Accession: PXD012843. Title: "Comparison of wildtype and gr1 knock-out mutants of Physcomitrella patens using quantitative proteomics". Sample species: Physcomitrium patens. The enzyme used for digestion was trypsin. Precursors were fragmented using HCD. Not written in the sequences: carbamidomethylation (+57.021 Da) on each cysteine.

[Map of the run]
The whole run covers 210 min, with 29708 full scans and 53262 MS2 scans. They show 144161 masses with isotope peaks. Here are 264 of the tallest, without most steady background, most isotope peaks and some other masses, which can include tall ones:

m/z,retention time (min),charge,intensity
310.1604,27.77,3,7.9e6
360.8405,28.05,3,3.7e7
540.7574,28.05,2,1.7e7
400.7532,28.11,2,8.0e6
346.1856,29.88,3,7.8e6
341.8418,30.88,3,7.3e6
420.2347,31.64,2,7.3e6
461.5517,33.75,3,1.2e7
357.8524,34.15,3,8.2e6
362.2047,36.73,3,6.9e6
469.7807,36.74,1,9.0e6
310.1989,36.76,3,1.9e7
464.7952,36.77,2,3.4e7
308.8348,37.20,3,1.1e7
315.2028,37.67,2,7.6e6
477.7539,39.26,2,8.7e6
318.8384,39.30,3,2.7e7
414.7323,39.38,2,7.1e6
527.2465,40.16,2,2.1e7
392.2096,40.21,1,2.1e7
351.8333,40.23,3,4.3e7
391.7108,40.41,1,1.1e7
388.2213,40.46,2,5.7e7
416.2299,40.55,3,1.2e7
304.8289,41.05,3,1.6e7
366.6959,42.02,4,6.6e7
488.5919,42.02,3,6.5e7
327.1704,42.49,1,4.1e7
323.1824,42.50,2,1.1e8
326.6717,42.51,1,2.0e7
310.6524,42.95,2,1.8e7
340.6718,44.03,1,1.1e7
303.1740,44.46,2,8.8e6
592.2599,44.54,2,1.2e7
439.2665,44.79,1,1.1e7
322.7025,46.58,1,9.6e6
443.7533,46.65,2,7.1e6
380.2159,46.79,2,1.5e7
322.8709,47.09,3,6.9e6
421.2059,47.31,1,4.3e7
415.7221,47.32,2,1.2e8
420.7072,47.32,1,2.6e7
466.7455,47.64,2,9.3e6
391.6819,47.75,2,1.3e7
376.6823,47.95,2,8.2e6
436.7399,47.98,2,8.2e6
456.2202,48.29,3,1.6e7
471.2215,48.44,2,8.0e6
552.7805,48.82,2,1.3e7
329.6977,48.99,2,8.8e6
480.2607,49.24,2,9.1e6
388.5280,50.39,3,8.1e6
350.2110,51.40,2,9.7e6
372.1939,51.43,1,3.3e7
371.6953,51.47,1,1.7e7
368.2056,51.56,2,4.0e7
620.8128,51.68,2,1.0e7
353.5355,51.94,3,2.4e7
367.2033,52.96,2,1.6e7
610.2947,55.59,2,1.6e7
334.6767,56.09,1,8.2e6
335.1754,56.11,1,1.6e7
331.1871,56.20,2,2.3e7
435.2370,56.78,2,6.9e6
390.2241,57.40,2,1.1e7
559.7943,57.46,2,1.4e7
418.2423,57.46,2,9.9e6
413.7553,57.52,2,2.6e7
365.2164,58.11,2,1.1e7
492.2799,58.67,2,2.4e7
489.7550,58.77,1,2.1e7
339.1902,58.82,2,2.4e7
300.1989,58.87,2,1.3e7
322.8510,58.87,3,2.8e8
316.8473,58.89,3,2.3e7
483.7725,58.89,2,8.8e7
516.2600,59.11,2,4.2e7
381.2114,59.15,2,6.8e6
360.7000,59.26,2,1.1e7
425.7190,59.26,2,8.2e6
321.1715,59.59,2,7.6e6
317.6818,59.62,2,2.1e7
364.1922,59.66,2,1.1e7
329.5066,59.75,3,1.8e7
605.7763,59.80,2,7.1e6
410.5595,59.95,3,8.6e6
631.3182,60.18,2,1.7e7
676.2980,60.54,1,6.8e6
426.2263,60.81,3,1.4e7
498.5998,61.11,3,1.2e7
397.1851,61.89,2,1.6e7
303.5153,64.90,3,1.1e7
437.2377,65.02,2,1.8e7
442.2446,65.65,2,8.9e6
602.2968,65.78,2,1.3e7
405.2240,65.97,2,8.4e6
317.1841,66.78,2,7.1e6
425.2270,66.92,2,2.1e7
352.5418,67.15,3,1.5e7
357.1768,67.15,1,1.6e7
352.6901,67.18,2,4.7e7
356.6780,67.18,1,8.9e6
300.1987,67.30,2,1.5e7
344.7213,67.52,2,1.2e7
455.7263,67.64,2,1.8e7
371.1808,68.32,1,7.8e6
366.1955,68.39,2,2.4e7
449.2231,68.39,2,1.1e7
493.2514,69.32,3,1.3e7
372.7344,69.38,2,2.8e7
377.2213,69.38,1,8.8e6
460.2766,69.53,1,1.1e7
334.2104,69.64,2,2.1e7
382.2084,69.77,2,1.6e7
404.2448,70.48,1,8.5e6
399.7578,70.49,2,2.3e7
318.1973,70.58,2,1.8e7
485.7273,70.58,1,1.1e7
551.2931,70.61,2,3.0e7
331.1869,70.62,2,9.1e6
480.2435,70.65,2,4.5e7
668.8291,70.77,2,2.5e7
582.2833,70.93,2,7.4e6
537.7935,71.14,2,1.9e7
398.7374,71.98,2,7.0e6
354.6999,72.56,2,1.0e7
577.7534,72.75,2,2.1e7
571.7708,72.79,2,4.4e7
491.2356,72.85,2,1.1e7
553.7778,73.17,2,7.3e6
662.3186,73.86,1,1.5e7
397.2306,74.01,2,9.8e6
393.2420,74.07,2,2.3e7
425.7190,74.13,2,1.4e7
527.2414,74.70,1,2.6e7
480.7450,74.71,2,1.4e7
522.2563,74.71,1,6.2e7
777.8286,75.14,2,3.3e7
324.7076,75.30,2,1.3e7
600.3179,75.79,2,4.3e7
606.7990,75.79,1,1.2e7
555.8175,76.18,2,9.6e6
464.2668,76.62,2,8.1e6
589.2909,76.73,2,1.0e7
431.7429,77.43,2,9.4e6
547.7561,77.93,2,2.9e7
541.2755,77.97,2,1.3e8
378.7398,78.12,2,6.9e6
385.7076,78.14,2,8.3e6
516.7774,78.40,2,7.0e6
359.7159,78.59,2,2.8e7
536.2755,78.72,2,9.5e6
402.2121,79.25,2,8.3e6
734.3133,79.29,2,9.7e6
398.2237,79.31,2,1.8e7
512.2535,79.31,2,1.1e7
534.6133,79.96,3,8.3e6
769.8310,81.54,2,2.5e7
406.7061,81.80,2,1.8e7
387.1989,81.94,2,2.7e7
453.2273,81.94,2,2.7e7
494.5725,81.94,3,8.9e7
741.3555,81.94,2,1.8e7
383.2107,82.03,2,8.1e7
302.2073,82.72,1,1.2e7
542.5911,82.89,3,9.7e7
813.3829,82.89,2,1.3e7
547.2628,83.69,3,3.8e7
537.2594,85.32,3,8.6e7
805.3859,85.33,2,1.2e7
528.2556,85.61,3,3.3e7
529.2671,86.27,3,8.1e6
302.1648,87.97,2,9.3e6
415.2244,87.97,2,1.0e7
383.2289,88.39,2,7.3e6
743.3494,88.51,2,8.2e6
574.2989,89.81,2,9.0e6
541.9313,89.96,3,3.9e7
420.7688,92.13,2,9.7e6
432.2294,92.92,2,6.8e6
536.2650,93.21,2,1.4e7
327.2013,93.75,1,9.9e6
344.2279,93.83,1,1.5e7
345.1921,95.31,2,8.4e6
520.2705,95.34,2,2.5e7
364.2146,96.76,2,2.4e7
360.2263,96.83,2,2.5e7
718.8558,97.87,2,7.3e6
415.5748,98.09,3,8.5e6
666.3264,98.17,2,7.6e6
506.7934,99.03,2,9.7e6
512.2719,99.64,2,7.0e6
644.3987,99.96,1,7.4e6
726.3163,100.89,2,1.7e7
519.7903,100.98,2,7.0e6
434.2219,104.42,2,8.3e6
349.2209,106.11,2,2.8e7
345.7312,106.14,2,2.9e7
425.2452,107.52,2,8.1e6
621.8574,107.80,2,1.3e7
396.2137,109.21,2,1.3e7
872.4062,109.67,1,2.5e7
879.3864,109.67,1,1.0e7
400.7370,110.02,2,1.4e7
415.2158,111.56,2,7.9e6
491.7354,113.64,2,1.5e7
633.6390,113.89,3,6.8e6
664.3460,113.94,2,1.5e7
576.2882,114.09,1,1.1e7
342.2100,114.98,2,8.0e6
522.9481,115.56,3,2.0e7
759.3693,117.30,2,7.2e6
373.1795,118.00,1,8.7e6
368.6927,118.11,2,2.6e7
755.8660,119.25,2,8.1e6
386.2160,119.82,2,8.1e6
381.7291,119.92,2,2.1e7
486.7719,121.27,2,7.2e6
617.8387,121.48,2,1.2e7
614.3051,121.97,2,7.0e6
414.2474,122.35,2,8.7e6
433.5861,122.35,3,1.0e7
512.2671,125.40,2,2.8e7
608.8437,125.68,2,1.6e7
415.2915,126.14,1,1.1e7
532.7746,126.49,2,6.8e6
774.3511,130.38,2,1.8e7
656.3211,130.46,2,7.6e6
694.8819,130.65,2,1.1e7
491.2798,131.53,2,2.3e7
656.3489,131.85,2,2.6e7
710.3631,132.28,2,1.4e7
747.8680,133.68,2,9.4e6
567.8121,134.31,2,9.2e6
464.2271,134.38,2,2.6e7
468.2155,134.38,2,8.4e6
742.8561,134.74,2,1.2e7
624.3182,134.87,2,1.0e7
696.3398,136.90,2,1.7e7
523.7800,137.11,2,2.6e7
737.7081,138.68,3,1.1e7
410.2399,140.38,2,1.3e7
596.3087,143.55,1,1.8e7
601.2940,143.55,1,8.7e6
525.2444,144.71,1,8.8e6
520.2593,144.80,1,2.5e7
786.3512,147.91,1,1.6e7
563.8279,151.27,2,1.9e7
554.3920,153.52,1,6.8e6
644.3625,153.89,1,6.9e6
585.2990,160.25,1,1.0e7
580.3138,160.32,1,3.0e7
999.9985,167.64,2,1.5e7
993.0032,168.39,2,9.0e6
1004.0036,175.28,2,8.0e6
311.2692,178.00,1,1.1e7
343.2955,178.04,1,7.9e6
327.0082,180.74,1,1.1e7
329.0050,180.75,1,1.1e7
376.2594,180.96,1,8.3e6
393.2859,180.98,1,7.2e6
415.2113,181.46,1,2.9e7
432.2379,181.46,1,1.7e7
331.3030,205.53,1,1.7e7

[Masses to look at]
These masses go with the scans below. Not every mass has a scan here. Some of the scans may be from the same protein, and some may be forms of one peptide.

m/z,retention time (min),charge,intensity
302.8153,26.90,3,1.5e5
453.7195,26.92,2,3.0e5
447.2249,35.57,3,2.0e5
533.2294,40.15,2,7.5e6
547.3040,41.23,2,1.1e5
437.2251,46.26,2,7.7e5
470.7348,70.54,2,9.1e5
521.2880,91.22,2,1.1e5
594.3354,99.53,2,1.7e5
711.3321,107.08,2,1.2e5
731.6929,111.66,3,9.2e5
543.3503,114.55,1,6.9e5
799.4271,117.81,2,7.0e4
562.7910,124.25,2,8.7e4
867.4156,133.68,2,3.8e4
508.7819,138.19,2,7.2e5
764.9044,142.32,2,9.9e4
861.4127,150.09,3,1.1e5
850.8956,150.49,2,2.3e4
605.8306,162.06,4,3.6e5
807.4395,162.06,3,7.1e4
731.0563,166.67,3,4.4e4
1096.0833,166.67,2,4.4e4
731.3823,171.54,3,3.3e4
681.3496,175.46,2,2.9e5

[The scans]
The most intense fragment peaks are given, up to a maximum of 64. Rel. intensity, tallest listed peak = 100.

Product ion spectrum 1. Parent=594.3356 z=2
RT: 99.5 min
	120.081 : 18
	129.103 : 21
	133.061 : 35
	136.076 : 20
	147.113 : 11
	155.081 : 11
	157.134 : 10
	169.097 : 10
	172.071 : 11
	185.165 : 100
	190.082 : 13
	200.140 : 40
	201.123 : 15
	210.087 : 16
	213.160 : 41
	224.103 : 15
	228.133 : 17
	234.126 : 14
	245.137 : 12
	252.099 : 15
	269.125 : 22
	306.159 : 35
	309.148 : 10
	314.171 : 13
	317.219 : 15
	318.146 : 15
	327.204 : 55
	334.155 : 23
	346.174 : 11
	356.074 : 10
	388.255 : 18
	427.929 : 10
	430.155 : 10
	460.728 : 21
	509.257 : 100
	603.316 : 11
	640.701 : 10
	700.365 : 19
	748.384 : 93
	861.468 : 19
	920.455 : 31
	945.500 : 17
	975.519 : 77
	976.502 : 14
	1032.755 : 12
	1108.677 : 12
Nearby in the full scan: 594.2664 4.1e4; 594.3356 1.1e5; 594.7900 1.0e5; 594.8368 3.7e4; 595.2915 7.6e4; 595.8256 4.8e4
Ions assigned:
y1 147.113
y3 317.219
y4 388.255
y8 748.384
y9 861.468
y10 975.519
b2 213.160
b3 327.204
y1-H2O 129.103
a2 185.165
Candidates, best first:
* LVNLGSSEAGLK (99%)
From: 4a-hydroxytetrahydrobiopterin dehydratase (LOC112293617, A9RE68)

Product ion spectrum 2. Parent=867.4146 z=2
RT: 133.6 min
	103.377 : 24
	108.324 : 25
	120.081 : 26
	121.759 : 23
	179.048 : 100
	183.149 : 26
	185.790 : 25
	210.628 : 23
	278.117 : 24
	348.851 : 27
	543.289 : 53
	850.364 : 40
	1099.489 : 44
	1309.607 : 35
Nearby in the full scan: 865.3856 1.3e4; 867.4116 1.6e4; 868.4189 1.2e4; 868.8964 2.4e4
Ions assigned:
y1 179.048
y2 278.117
b5 543.289
b11 1099.489
Imm-F 120.081
Candidates, best first:
* RGETVPEDSAGPIFVC (90%)
From: Uncharacterized protein (LOC112287209, A0A2K1LBN7)

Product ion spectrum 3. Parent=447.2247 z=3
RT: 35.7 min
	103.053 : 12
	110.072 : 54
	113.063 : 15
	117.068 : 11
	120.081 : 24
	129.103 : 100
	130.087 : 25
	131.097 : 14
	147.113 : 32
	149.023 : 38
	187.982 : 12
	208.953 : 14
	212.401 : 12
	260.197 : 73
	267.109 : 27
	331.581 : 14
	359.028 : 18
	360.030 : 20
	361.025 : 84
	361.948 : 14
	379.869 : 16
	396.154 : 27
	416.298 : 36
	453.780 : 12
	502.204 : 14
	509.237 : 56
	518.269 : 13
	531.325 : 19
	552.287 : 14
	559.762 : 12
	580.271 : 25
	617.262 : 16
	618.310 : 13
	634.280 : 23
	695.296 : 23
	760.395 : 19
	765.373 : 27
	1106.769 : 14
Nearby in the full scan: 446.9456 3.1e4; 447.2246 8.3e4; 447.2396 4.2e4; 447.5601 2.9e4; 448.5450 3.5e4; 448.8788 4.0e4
Ions assigned:
y1 147.113
y3 416.298
y4 531.325
y6 760.395
b2 267.109
b3 396.154
b4 509.237
b5 580.271
b6 695.296
y1-H2O 129.103
y1-NH3 130.087
Imm-H 110.072
Candidates, best first:
* HEELADNDIRK (99%)
From: NADP-dependent oxidoreductase domain-containing protein (LOC112279284, A9TBB5)

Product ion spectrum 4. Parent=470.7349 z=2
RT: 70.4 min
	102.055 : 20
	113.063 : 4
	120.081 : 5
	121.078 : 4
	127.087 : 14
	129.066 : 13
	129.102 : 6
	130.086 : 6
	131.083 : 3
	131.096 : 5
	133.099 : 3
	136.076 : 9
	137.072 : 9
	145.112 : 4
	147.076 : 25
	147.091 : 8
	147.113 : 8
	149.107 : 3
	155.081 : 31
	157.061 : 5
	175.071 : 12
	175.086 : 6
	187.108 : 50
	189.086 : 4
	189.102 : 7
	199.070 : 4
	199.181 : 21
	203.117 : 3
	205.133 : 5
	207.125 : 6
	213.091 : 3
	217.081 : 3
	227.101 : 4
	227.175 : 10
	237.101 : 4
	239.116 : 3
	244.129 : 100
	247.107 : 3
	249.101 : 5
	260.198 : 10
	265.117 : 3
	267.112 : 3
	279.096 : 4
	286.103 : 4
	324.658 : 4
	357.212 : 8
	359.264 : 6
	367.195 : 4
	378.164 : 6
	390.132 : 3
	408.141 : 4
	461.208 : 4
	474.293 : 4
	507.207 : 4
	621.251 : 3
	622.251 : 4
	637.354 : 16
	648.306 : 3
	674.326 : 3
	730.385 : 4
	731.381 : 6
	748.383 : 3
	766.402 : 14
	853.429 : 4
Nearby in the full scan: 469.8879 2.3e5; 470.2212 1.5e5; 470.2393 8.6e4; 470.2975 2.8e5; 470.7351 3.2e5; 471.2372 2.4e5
Ions assigned:
y1 147.113
y2 260.198
y3 359.264
y4 474.293
y5 637.354
y6 766.402
y7 853.429
b2 175.071
y1-H2O 129.102
y1-NH3 130.086
y6-H2O 748.383
b2-H2O 157.061
b3-H2O 286.103
a2 147.076
int YDV 378.164
int EYD-H2O 390.132
int EYD 408.141
int EYDV 507.207
Imm-E 102.055
Imm-Y 136.076
Candidates, best first:
* SSEYDVIK (99%)
From: F-ATPase gamma subunit (LOC112272664, A0A2K1IY51)

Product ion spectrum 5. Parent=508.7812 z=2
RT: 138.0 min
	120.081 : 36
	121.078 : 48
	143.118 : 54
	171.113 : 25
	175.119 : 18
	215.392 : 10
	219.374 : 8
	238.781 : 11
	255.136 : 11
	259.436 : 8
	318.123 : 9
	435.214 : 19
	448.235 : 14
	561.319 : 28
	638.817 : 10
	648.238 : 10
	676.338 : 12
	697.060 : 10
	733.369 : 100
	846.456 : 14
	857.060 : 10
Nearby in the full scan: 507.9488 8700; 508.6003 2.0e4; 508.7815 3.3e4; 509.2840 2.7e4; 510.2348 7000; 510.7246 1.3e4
Ions assigned:
y1 175.119
y3 448.235
y4 561.319
y6 733.369
y7 846.456
b2 171.113
y2-NH3 318.123
a2 143.118
Candidates, best first:
* GLIGDIICR (99%)
From: Nucleoside diphosphate kinase (LOC112279074, A9T4T4)

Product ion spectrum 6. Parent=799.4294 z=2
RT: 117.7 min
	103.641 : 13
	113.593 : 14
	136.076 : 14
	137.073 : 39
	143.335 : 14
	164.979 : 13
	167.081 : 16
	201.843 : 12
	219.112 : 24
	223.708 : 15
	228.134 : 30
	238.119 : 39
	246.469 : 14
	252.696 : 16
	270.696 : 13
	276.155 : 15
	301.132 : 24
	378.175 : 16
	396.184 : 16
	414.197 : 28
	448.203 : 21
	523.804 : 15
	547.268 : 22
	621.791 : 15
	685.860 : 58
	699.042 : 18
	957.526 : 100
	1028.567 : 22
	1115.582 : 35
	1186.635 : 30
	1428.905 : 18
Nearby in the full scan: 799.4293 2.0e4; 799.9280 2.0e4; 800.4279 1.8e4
Ions assigned:
y2 276.155
y4 448.203
y5 547.268
y9 957.526
y10 1028.567
y11 1115.582
y12 1186.635
y14++ 685.860
b2 228.134
int PSASA 414.197
Candidates, best first:
* LNPSASAPTLVVGDEK (99%)
From: TCHQD class glutathione S-transferase (LOC112294325, A0A2K1L0V8)

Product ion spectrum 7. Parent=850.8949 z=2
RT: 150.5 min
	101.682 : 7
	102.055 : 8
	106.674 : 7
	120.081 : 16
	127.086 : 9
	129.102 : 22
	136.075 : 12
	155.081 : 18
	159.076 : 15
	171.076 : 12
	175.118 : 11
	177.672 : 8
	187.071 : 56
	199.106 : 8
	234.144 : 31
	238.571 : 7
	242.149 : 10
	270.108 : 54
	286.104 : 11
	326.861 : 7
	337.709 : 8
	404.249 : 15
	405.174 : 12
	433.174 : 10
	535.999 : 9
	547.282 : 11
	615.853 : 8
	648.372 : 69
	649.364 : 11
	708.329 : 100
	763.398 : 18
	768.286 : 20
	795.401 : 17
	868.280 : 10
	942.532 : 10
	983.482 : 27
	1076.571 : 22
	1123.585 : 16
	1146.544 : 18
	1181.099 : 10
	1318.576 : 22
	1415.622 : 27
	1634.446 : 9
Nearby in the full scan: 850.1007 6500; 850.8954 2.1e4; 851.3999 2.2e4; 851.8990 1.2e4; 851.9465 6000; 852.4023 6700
Ions assigned:
y2 234.144
y4 404.249
y6 648.372
y7 763.398
y9 983.482
y10 1146.544
y13++ 708.329
b2 187.071
y1-H2O 129.102
a2 159.076
int PG-CO 127.086
int PG 155.081
int PGD 270.108
int PGDY 433.174
Imm-E 102.055
Imm-F 120.081
Imm-Y 136.075
Candidates, best first:
* GEVPGDYGYDPFGLSK (99%)
From: Chlorophyll a-b binding protein, chloroplastic (LOC112281732, A0A2K1KQ91)

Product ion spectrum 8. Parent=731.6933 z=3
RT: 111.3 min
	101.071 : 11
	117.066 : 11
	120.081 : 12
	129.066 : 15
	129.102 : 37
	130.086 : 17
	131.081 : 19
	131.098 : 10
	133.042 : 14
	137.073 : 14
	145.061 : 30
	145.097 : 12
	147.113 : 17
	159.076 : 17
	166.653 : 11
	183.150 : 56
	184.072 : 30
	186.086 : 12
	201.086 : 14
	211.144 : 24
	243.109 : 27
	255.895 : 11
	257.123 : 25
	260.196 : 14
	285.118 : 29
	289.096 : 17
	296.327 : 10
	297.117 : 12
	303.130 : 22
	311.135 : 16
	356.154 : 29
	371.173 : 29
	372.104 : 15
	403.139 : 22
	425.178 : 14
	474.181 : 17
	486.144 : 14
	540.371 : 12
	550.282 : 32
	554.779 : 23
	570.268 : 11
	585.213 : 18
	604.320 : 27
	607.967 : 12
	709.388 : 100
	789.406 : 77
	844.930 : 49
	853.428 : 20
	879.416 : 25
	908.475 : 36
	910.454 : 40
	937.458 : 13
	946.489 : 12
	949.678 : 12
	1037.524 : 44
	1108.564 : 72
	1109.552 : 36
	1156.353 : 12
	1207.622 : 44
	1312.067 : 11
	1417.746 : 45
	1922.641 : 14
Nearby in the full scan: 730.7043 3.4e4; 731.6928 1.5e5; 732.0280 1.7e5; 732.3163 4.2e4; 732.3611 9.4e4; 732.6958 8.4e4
Ions assigned:
y1 147.113
y2 260.196
y8 908.475
y9 1037.524
y10 1108.564
y10++ 554.779
y11 1207.622
y11++ 604.320
y13++ 709.388
y14++ 789.406
y15++ 853.428
y16++ 910.454
b2 145.061
b4 303.130
y1-H2O 129.102
y1-NH3 130.086
y17-NH3++ 937.458
b3-H2O 184.072
b4-H2O 285.118
b5-H2O 356.154
a2 117.066
int GT-CO 131.081
int GT 159.076
int PI-CO 183.150
int AN 186.086
int AE 201.086
int PI 211.144
int NQ 243.109
int QC 289.096
int CPI 371.173
int NQC 403.139
Imm-Q 101.071
Imm-F 120.081
Imm-C(cam) 133.042
Candidates, best first:
* GSGTANQCPIVAEGSDKFNLK (99%)
From: 33 kDa subunit of oxygen evolving system of photosystem II (LOC112290635, A0A2K1JMQ6)

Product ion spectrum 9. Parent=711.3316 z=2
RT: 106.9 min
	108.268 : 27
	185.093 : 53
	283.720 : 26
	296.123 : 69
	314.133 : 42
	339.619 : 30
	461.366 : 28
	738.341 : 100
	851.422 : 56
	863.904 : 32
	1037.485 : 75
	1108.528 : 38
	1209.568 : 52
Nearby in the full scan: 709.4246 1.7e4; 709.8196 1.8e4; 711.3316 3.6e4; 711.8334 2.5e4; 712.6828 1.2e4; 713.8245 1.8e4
Ions assigned:
y7 738.341
y8 851.422
y10 1037.485
y11 1108.528
y12 1209.568
b3 314.133
b3-H2O 296.123
a2 185.093
Candidates, best first:
* DPTAGELGSNFGEK (90%)
From: 4a-hydroxytetrahydrobiopterin dehydratase (LOC112293617, A9RE68)

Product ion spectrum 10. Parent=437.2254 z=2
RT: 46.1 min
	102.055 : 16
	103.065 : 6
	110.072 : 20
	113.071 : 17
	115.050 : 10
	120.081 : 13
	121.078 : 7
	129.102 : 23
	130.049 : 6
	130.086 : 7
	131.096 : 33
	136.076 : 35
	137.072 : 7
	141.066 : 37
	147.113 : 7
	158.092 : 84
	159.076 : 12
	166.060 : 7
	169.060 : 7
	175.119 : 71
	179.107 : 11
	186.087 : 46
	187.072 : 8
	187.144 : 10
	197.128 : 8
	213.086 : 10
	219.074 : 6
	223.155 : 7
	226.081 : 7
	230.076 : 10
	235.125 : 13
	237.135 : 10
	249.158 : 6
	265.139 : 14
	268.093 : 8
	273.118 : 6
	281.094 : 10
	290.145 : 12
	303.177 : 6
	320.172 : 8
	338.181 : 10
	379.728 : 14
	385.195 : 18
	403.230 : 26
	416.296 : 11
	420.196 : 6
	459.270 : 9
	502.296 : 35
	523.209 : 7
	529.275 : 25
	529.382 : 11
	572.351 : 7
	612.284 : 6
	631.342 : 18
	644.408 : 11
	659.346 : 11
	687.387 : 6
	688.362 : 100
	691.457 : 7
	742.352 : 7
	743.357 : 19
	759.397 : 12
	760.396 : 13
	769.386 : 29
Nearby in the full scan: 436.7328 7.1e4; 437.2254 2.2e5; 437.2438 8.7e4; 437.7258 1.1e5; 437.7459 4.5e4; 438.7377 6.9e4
Ions assigned:
y1 175.119
y2 290.145
y3 403.230
y4 502.296
y5 631.342
y6 688.362
y7 759.397
b2 186.087
y2-NH3 273.118
b2-NH3 169.060
b3-NH3 226.081
a2 158.092
int GE-CO 159.076
int GE 187.072
Imm-E 102.055
Candidates, best first:
* NAGEVLDR (99%)
From: F-ATPase gamma subunit (LOC112272664, A0A2K1IY51)

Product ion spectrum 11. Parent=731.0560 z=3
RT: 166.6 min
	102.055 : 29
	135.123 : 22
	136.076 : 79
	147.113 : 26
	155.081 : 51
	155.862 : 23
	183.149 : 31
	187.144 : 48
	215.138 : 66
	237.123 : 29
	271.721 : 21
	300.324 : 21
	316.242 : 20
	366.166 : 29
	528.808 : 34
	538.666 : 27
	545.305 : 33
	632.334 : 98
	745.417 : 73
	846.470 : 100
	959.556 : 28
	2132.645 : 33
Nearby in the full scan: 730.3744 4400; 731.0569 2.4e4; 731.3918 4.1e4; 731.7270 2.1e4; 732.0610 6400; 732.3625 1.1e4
Ions assigned:
y1 147.113
y5 545.305
y6 632.334
y7 745.417
y8 846.470
y9 959.556
y10++ 528.808
b2 215.138
a2 187.144
int GP 155.081
int TYT 366.166
Imm-E 102.055
Imm-Y 136.076
Candidates, best first:
* LTYTLDEIEGPLTISNGNLK (90%)
From: 33 kDa subunit of oxygen evolving system of photosystem II (LOC112290635, A0A2K1JMQ6)

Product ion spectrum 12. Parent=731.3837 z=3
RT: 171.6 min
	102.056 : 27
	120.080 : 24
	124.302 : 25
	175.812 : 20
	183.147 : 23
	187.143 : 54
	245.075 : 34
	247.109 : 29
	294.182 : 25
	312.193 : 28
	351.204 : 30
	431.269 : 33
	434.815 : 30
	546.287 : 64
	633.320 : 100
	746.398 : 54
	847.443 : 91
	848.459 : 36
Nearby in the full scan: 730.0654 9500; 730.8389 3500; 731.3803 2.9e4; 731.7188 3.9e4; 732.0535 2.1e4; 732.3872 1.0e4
Relative to scan 11, this peptide measures about 0.98 Da heavier. Shifted by that mass: that scan's y5 to 546.287, y6 to 633.320, y7 to 746.398, y8 to 847.443.
Ions assigned:
y4 431.269
y5 546.287
y6 633.320
y7 746.398
y8 847.443
y16-H2O++ 848.459
a2 187.143
int DE 245.075
int PLT-H2O 294.182
int PLT 312.193
Imm-E 102.056
Candidates, best first:
* LTYTLDEIEGPLTISN[Deamidated]GNLK (85%)
* something else (15%)
From: 33 kDa subunit of oxygen evolving system of photosystem II (LOC112290635, A0A2K1JMQ6)

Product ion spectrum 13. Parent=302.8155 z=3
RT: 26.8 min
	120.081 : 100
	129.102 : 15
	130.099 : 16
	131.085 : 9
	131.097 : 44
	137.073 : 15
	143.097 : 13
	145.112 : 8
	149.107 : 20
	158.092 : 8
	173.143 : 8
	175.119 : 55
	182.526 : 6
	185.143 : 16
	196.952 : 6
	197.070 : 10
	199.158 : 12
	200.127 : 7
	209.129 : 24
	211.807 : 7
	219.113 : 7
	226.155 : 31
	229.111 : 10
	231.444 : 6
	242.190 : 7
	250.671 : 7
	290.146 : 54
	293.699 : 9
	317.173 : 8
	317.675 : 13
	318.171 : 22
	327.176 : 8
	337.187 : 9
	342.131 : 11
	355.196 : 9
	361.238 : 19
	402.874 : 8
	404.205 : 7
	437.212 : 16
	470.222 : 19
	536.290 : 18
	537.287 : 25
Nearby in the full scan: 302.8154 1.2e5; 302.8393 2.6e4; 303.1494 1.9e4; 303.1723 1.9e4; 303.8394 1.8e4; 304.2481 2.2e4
Ions assigned:
y1 175.119
y2 290.146
y3 437.212
y3++ 219.113
b2 226.155
b3 355.196
b4 470.222
y1-NH3 158.092
b2-NH3 209.129
b3-H2O 337.187
int PED 342.131
Imm-F 120.081
Candidates, best first:
* KPEDFDR (98%)
From: Chlorophyll a-b binding protein, chloroplastic (LOC112281732, A0A2K1KQ91)

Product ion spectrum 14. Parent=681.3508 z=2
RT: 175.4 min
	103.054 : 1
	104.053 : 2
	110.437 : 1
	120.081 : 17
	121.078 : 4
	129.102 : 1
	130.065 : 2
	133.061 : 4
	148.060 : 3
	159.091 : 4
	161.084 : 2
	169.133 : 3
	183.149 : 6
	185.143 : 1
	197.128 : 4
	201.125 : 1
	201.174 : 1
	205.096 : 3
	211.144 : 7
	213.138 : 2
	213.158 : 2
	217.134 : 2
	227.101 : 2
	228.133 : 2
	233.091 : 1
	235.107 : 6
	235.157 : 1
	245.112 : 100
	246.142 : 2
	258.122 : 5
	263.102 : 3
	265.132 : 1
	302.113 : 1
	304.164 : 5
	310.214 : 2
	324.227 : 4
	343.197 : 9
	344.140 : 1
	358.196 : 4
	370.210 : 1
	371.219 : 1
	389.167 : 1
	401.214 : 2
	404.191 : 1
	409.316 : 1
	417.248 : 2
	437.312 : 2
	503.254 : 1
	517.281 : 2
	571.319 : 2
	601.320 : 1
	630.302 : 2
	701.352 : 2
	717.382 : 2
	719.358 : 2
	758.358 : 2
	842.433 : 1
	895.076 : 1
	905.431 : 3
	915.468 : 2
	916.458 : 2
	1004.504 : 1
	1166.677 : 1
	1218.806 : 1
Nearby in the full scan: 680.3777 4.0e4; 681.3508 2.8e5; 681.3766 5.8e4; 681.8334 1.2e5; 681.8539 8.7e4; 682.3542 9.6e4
Ions assigned:
y1 148.060
y2 245.112
y3 358.196
b2 258.122
b3 389.167
b6 630.302
b7 701.352
b8 758.358
b9 905.431
b10 1004.504
y2-H2O 227.101
y9-H2O 842.433
int LP-CO 183.149
int GF 205.096
int LP 211.144
int VL 213.158
int GFV 304.164
int VLP 310.214
int GFVL 417.248
Imm-M 104.053
Imm-F 120.081
Imm-W 159.091
Candidates, best first:
* WAMLGAAGFVLPE (99%)
From: Chlorophyll a-b binding protein, chloroplastic (LOC112281732, A0A2K1KQ91)

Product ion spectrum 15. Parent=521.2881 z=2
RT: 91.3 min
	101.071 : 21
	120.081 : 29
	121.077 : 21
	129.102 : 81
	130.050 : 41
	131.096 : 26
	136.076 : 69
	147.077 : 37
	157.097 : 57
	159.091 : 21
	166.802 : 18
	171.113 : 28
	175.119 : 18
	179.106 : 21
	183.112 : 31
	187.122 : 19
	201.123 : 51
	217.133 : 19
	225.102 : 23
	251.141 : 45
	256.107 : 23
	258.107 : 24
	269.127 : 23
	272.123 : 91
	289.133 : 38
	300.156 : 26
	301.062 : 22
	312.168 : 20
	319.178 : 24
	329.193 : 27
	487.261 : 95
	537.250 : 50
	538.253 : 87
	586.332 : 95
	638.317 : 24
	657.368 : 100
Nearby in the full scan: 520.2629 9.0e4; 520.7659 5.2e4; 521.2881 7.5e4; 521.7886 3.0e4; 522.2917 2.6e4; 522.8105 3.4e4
Ions assigned:
y1 175.119
y3 329.193
y5 487.261
y6 586.332
y7 657.368
b2 157.097
b3 272.123
y3-NH3 312.168
a2 129.102
int AV 171.113
int DIA 300.156
Candidates, best first:
* GVDIAVGTPGR (99%)
From: RNA helicase (LOC112275960, A0A2K1KZV6)

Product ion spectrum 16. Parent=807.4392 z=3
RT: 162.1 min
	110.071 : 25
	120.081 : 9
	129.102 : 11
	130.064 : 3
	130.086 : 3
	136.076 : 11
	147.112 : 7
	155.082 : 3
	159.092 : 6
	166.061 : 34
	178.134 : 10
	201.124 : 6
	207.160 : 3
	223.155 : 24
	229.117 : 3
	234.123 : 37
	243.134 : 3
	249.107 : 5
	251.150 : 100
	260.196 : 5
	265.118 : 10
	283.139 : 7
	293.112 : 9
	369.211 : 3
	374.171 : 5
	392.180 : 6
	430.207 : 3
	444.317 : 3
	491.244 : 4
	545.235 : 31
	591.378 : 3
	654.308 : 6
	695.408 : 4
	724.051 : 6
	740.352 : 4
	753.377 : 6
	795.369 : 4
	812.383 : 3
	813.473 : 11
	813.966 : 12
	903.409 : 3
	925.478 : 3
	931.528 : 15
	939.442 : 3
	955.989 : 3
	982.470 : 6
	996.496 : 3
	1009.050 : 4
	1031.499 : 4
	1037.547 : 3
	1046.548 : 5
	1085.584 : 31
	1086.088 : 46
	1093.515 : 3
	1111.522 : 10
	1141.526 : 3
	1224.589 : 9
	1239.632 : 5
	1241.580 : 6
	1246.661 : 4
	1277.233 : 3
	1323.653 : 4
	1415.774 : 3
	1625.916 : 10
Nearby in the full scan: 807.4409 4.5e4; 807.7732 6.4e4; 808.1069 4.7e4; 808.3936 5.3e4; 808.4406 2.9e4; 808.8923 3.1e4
Ions assigned:
y1 147.112
y2 260.196
y4 444.317
y5 591.378
y8 931.528
y9 1046.548
y13 1415.774
y15 1625.916
y15++ 813.473
y21++ 1085.584
y21+++ 724.051
b2 251.150
b8 795.369
b13 1246.661
y1-H2O 129.102
y1-NH3 130.086
a2 223.155
int PG 155.082
int PGGA 283.139
int PGGAF 430.207
int PGGAFD 545.235
Imm-H 110.071
Imm-F 120.081
y21++ isotope 1086.088
Candidates, best first:
* LHPGGAFDPLGLAKDPDQFALLK (90%)
From: Chlorophyll a-b binding protein, chloroplastic (LOC112281732, A0A2K1KQ91)

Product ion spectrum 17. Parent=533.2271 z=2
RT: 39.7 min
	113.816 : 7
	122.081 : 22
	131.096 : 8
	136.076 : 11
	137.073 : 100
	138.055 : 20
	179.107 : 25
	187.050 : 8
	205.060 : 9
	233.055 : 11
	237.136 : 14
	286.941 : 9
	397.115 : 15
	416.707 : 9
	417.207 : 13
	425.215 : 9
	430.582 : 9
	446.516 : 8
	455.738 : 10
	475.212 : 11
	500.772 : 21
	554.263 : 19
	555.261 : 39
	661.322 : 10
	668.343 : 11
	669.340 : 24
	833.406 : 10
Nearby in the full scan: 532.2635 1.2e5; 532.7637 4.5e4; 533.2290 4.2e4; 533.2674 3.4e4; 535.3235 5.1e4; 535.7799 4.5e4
Ions assigned: no ion series assigned
Candidates, best first: unknown

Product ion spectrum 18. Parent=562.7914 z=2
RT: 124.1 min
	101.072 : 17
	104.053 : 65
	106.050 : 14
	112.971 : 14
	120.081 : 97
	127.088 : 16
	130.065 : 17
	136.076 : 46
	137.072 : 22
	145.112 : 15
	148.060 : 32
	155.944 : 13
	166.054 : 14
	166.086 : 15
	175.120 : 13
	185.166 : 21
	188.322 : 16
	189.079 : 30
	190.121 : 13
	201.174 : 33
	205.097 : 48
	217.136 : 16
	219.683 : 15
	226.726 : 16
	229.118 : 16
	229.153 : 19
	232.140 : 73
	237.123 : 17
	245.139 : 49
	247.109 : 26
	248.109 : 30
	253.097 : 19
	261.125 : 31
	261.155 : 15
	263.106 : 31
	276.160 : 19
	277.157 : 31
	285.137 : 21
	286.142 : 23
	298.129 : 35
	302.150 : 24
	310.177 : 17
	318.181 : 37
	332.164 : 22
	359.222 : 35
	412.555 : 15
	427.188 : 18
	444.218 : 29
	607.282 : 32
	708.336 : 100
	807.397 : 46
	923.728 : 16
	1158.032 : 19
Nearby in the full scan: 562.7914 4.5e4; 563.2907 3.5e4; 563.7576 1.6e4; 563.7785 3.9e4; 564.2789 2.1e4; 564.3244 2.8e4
Ions assigned:
y1 175.120
y2 232.140
y4 444.218
y5 607.282
y6 708.336
y7 807.397
b2 205.097
b3 318.181
y4-NH3 427.188
Imm-F 120.081
Imm-Y 136.076
Candidates, best first:
* FGLVTYPDGR (99%)
From: NADP-dependent oxidoreductase domain-containing protein (LOC112279284, A9TBB5)

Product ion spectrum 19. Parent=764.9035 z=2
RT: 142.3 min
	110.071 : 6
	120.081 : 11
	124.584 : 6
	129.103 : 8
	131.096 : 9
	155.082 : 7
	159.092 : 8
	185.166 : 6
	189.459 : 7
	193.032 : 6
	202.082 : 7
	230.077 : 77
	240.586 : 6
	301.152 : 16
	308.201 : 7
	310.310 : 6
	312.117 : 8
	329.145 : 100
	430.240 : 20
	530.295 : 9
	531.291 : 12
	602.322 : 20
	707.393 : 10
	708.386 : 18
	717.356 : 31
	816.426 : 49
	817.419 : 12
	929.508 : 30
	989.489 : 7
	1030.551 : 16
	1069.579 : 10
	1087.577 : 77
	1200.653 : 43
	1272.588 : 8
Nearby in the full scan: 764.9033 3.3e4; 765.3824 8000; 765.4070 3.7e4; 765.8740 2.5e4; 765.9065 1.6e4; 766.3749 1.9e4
Ions assigned:
y4 430.240
y5 531.291
y6 602.322
y7 717.356
y8 816.426
y9 929.508
y10 1030.551
y11 1087.577
y12 1200.653
b2 230.077
b3 329.145
y11-H2O 1069.579
b3-NH3 312.117
a2 202.082
a3 301.152
Candidates, best first:
* NDVLGTIVDATPASR (99%)
From: Uncharacterized protein (LOC112287209, A0A2K1LBN7)

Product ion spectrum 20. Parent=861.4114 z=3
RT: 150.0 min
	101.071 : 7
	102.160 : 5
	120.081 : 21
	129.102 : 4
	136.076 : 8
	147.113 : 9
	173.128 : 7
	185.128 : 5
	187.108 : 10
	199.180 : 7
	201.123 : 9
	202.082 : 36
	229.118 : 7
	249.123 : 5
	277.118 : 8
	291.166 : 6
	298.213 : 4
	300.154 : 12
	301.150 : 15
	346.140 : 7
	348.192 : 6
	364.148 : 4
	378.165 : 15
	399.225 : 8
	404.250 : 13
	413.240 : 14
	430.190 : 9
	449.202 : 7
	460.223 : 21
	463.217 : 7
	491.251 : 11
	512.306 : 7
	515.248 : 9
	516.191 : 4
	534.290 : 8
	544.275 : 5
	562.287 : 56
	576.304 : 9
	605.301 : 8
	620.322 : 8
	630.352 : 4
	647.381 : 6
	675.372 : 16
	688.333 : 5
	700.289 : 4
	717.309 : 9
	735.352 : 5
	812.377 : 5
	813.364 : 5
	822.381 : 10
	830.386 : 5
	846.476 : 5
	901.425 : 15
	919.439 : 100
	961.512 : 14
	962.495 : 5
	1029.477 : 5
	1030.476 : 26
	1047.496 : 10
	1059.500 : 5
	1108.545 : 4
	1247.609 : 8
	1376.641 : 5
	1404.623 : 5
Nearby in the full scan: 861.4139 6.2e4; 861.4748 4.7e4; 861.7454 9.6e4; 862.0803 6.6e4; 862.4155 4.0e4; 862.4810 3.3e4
Ions assigned:
y1 147.113
y3 291.166
y4 404.250
y6 620.322
y7 735.352
y8 822.381
y9 919.439
y9++ 460.223
y10 1047.496
y12 1247.609
y13 1376.641
b2 202.082
b3 301.150
b4 430.190
b7 717.309
b8 830.386
b9 901.425
b11 1059.500
y1-H2O 129.102
y10-H2O 1029.477
y10-NH3 1030.476
y10-H2O++ 515.248
b8-H2O 812.377
b8-NH3 813.364
b14-H2O 1404.623
int SI-CO 173.128
int IA 185.128
int SI 201.123
int VE 229.118
int TF 249.123
int FE 277.118
int GEI 300.154
int FES-H2O 346.140
int FES 364.148
int TFE 378.165
int PSDTD 516.191
Imm-Q 101.071
Imm-F 120.081
Candidates, best first:
* SNVETGEIAGTFESIQPSDTDLGSK (99%)
From: 33 kDa subunit of oxygen evolving system of photosystem II (LOC112290635, A0A2K1JMQ6)

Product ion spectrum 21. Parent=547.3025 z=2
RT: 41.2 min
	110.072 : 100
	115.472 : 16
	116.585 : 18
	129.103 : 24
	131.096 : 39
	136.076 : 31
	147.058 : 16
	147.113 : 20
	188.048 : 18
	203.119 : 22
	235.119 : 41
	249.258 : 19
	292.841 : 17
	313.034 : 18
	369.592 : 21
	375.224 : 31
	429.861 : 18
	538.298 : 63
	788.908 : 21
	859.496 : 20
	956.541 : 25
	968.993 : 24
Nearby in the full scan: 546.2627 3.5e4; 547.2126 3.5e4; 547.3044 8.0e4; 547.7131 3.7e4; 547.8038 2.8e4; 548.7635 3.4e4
Ions assigned:
y1 147.113
y3 375.224
y9 859.496
y10 956.541
b2 235.119
y1-H2O 129.103
precursor-H2O++ 538.298
Imm-H 110.072
Candidates, best first:
* HPGATVGVVEK (75%)
* something else (25%)
From: Uncharacterized protein (LOC112287209, A0A2K1LBN7), if the peptide is right

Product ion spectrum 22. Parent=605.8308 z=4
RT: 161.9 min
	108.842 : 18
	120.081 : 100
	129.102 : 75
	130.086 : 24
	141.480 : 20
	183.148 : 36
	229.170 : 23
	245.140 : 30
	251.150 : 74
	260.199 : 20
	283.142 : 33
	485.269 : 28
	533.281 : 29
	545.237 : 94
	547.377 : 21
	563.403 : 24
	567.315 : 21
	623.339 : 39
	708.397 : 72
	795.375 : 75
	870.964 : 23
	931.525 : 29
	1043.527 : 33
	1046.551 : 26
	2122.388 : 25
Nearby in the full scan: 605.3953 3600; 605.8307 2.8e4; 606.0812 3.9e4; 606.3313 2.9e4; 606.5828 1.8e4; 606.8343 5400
The same neutral mass as scan 16, at another charge and at about the same time. The peaks in common include that scan's b2, b8, y2, y8 and y9.
Ions assigned:
y2 260.199
y8 931.525
y9 1046.551
y11++ 623.339
y13++ 708.397
b2 251.150
b6 533.281
b8 795.375
y1-H2O 129.102
y1-NH3 130.086
int PGGA 283.142
int PGGAFD 545.237
Imm-F 120.081
Candidates, best first:
* LHPGGAFDPLGLAKDPDQFALLK (90%)
From: Chlorophyll a-b binding protein, chloroplastic (LOC112281732, A0A2K1KQ91)

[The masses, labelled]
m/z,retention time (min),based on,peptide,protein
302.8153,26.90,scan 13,KPEDFDR,"Chlorophyll a-b binding protein, chloroplastic (A0A2K1KQ91)"
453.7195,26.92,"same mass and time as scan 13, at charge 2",KPEDFDR,"Chlorophyll a-b binding protein, chloroplastic (A0A2K1KQ91)"
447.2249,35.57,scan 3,HEELADNDIRK,NADP-dependent oxidoreductase domain-containing protein (A9TBB5)
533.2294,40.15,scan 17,no label,-
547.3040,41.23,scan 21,HPGATVGVVEK (uncertain),"Uncharacterized protein (A0A2K1LBN7), if the peptide is right"
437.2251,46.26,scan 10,NAGEVLDR,F-ATPase gamma subunit (A0A2K1IY51)
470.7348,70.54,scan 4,SSEYDVIK,F-ATPase gamma subunit (A0A2K1IY51)
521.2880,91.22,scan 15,GVDIAVGTPGR,RNA helicase (A0A2K1KZV6)
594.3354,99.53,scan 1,LVNLGSSEAGLK,4a-hydroxytetrahydrobiopterin dehydratase (A9RE68)
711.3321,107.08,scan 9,DPTAGELGSNFGEK,4a-hydroxytetrahydrobiopterin dehydratase (A9RE68)
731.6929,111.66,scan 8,GSGTANQCPIVAEGSDKFNLK,33 kDa subunit of oxygen evolving system of photosystem II (A0A2K1JMQ6)
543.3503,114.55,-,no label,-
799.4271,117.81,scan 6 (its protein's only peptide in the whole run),LNPSASAPTLVVGDEK,TCHQD class glutathione S-transferase (A0A2K1L0V8) (rests on one peptide)
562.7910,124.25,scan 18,FGLVTYPDGR,NADP-dependent oxidoreductase domain-containing protein (A9TBB5)
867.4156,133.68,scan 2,RGETVPEDSAGPIFVC,Uncharacterized protein (A0A2K1LBN7)
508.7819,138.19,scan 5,GLIGDIICR,Nucleoside diphosphate kinase (A9T4T4)
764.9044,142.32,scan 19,NDVLGTIVDATPASR,Uncharacterized protein (A0A2K1LBN7)
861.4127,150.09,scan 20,SNVETGEIAGTFESIQPSDTDLGSK,33 kDa subunit of oxygen evolving system of photosystem II (A0A2K1JMQ6)
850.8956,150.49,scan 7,GEVPGDYGYDPFGLSK,"Chlorophyll a-b binding protein, chloroplastic (A0A2K1KQ91)"
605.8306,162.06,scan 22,LHPGGAFDPLGLAKDPDQFALLK,"Chlorophyll a-b binding protein, chloroplastic (A0A2K1KQ91)"
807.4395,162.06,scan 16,LHPGGAFDPLGLAKDPDQFALLK,"Chlorophyll a-b binding protein, chloroplastic (A0A2K1KQ91)"
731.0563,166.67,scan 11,LTYTLDEIEGPLTISNGNLK,33 kDa subunit of oxygen evolving system of photosystem II (A0A2K1JMQ6)
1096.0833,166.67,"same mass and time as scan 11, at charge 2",LTYTLDEIEGPLTISNGNLK,33 kDa subunit of oxygen evolving system of photosystem II (A0A2K1JMQ6)
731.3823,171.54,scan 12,LTYTLDEIEGPLTISN[Deamidated]GNLK,33 kDa subunit of oxygen evolving system of photosystem II (A0A2K1JMQ6)
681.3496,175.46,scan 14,WAMLGAAGFVLPE,"Chlorophyll a-b binding protein, chloroplastic (A0A2K1KQ91)"

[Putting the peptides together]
- Scans 1 and 9: 2 peptides of 4a-hydroxytetrahydrobiopterin dehydratase (LOC112293617, A9RE68). These scans cover residues 63-76 and 129-140 of its 221 residues.
- Scans 2 and 19: 2 peptides of Uncharacterized protein (LOC112287209, A0A2K1LBN7). These scans cover residues 109-124 and 127-141 of its 342 residues. Scan 21 may belong here too.
- Scans 3 and 18: 2 peptides of NADP-dependent oxidoreductase domain-containing protein (LOC112279284, A9TBB5). These scans cover residues 91-100 and 223-233 of its 347 residues.
- Scans 4 and 10: 2 peptides of F-ATPase gamma subunit (LOC112272664, A0A2K1IY51). These scans cover residues 208-215 and 303-310 of its 339 residues.
- Scans 7, 13, 14, 16 and 22: 4 peptides of Chlorophyll a-b binding protein, chloroplastic (LOC112281732, A0A2K1KQ91). These scans cover residues 103-125, 136-148 and 219-241 of its 299 residues.
- Scans 8, 11, 12 and 20: 3 peptides of 33 kDa subunit of oxygen evolving system of photosystem II (LOC112290635, A0A2K1JMQ6). These scans cover residues 102-122, 162-181 and 286-310 of its 326 residues.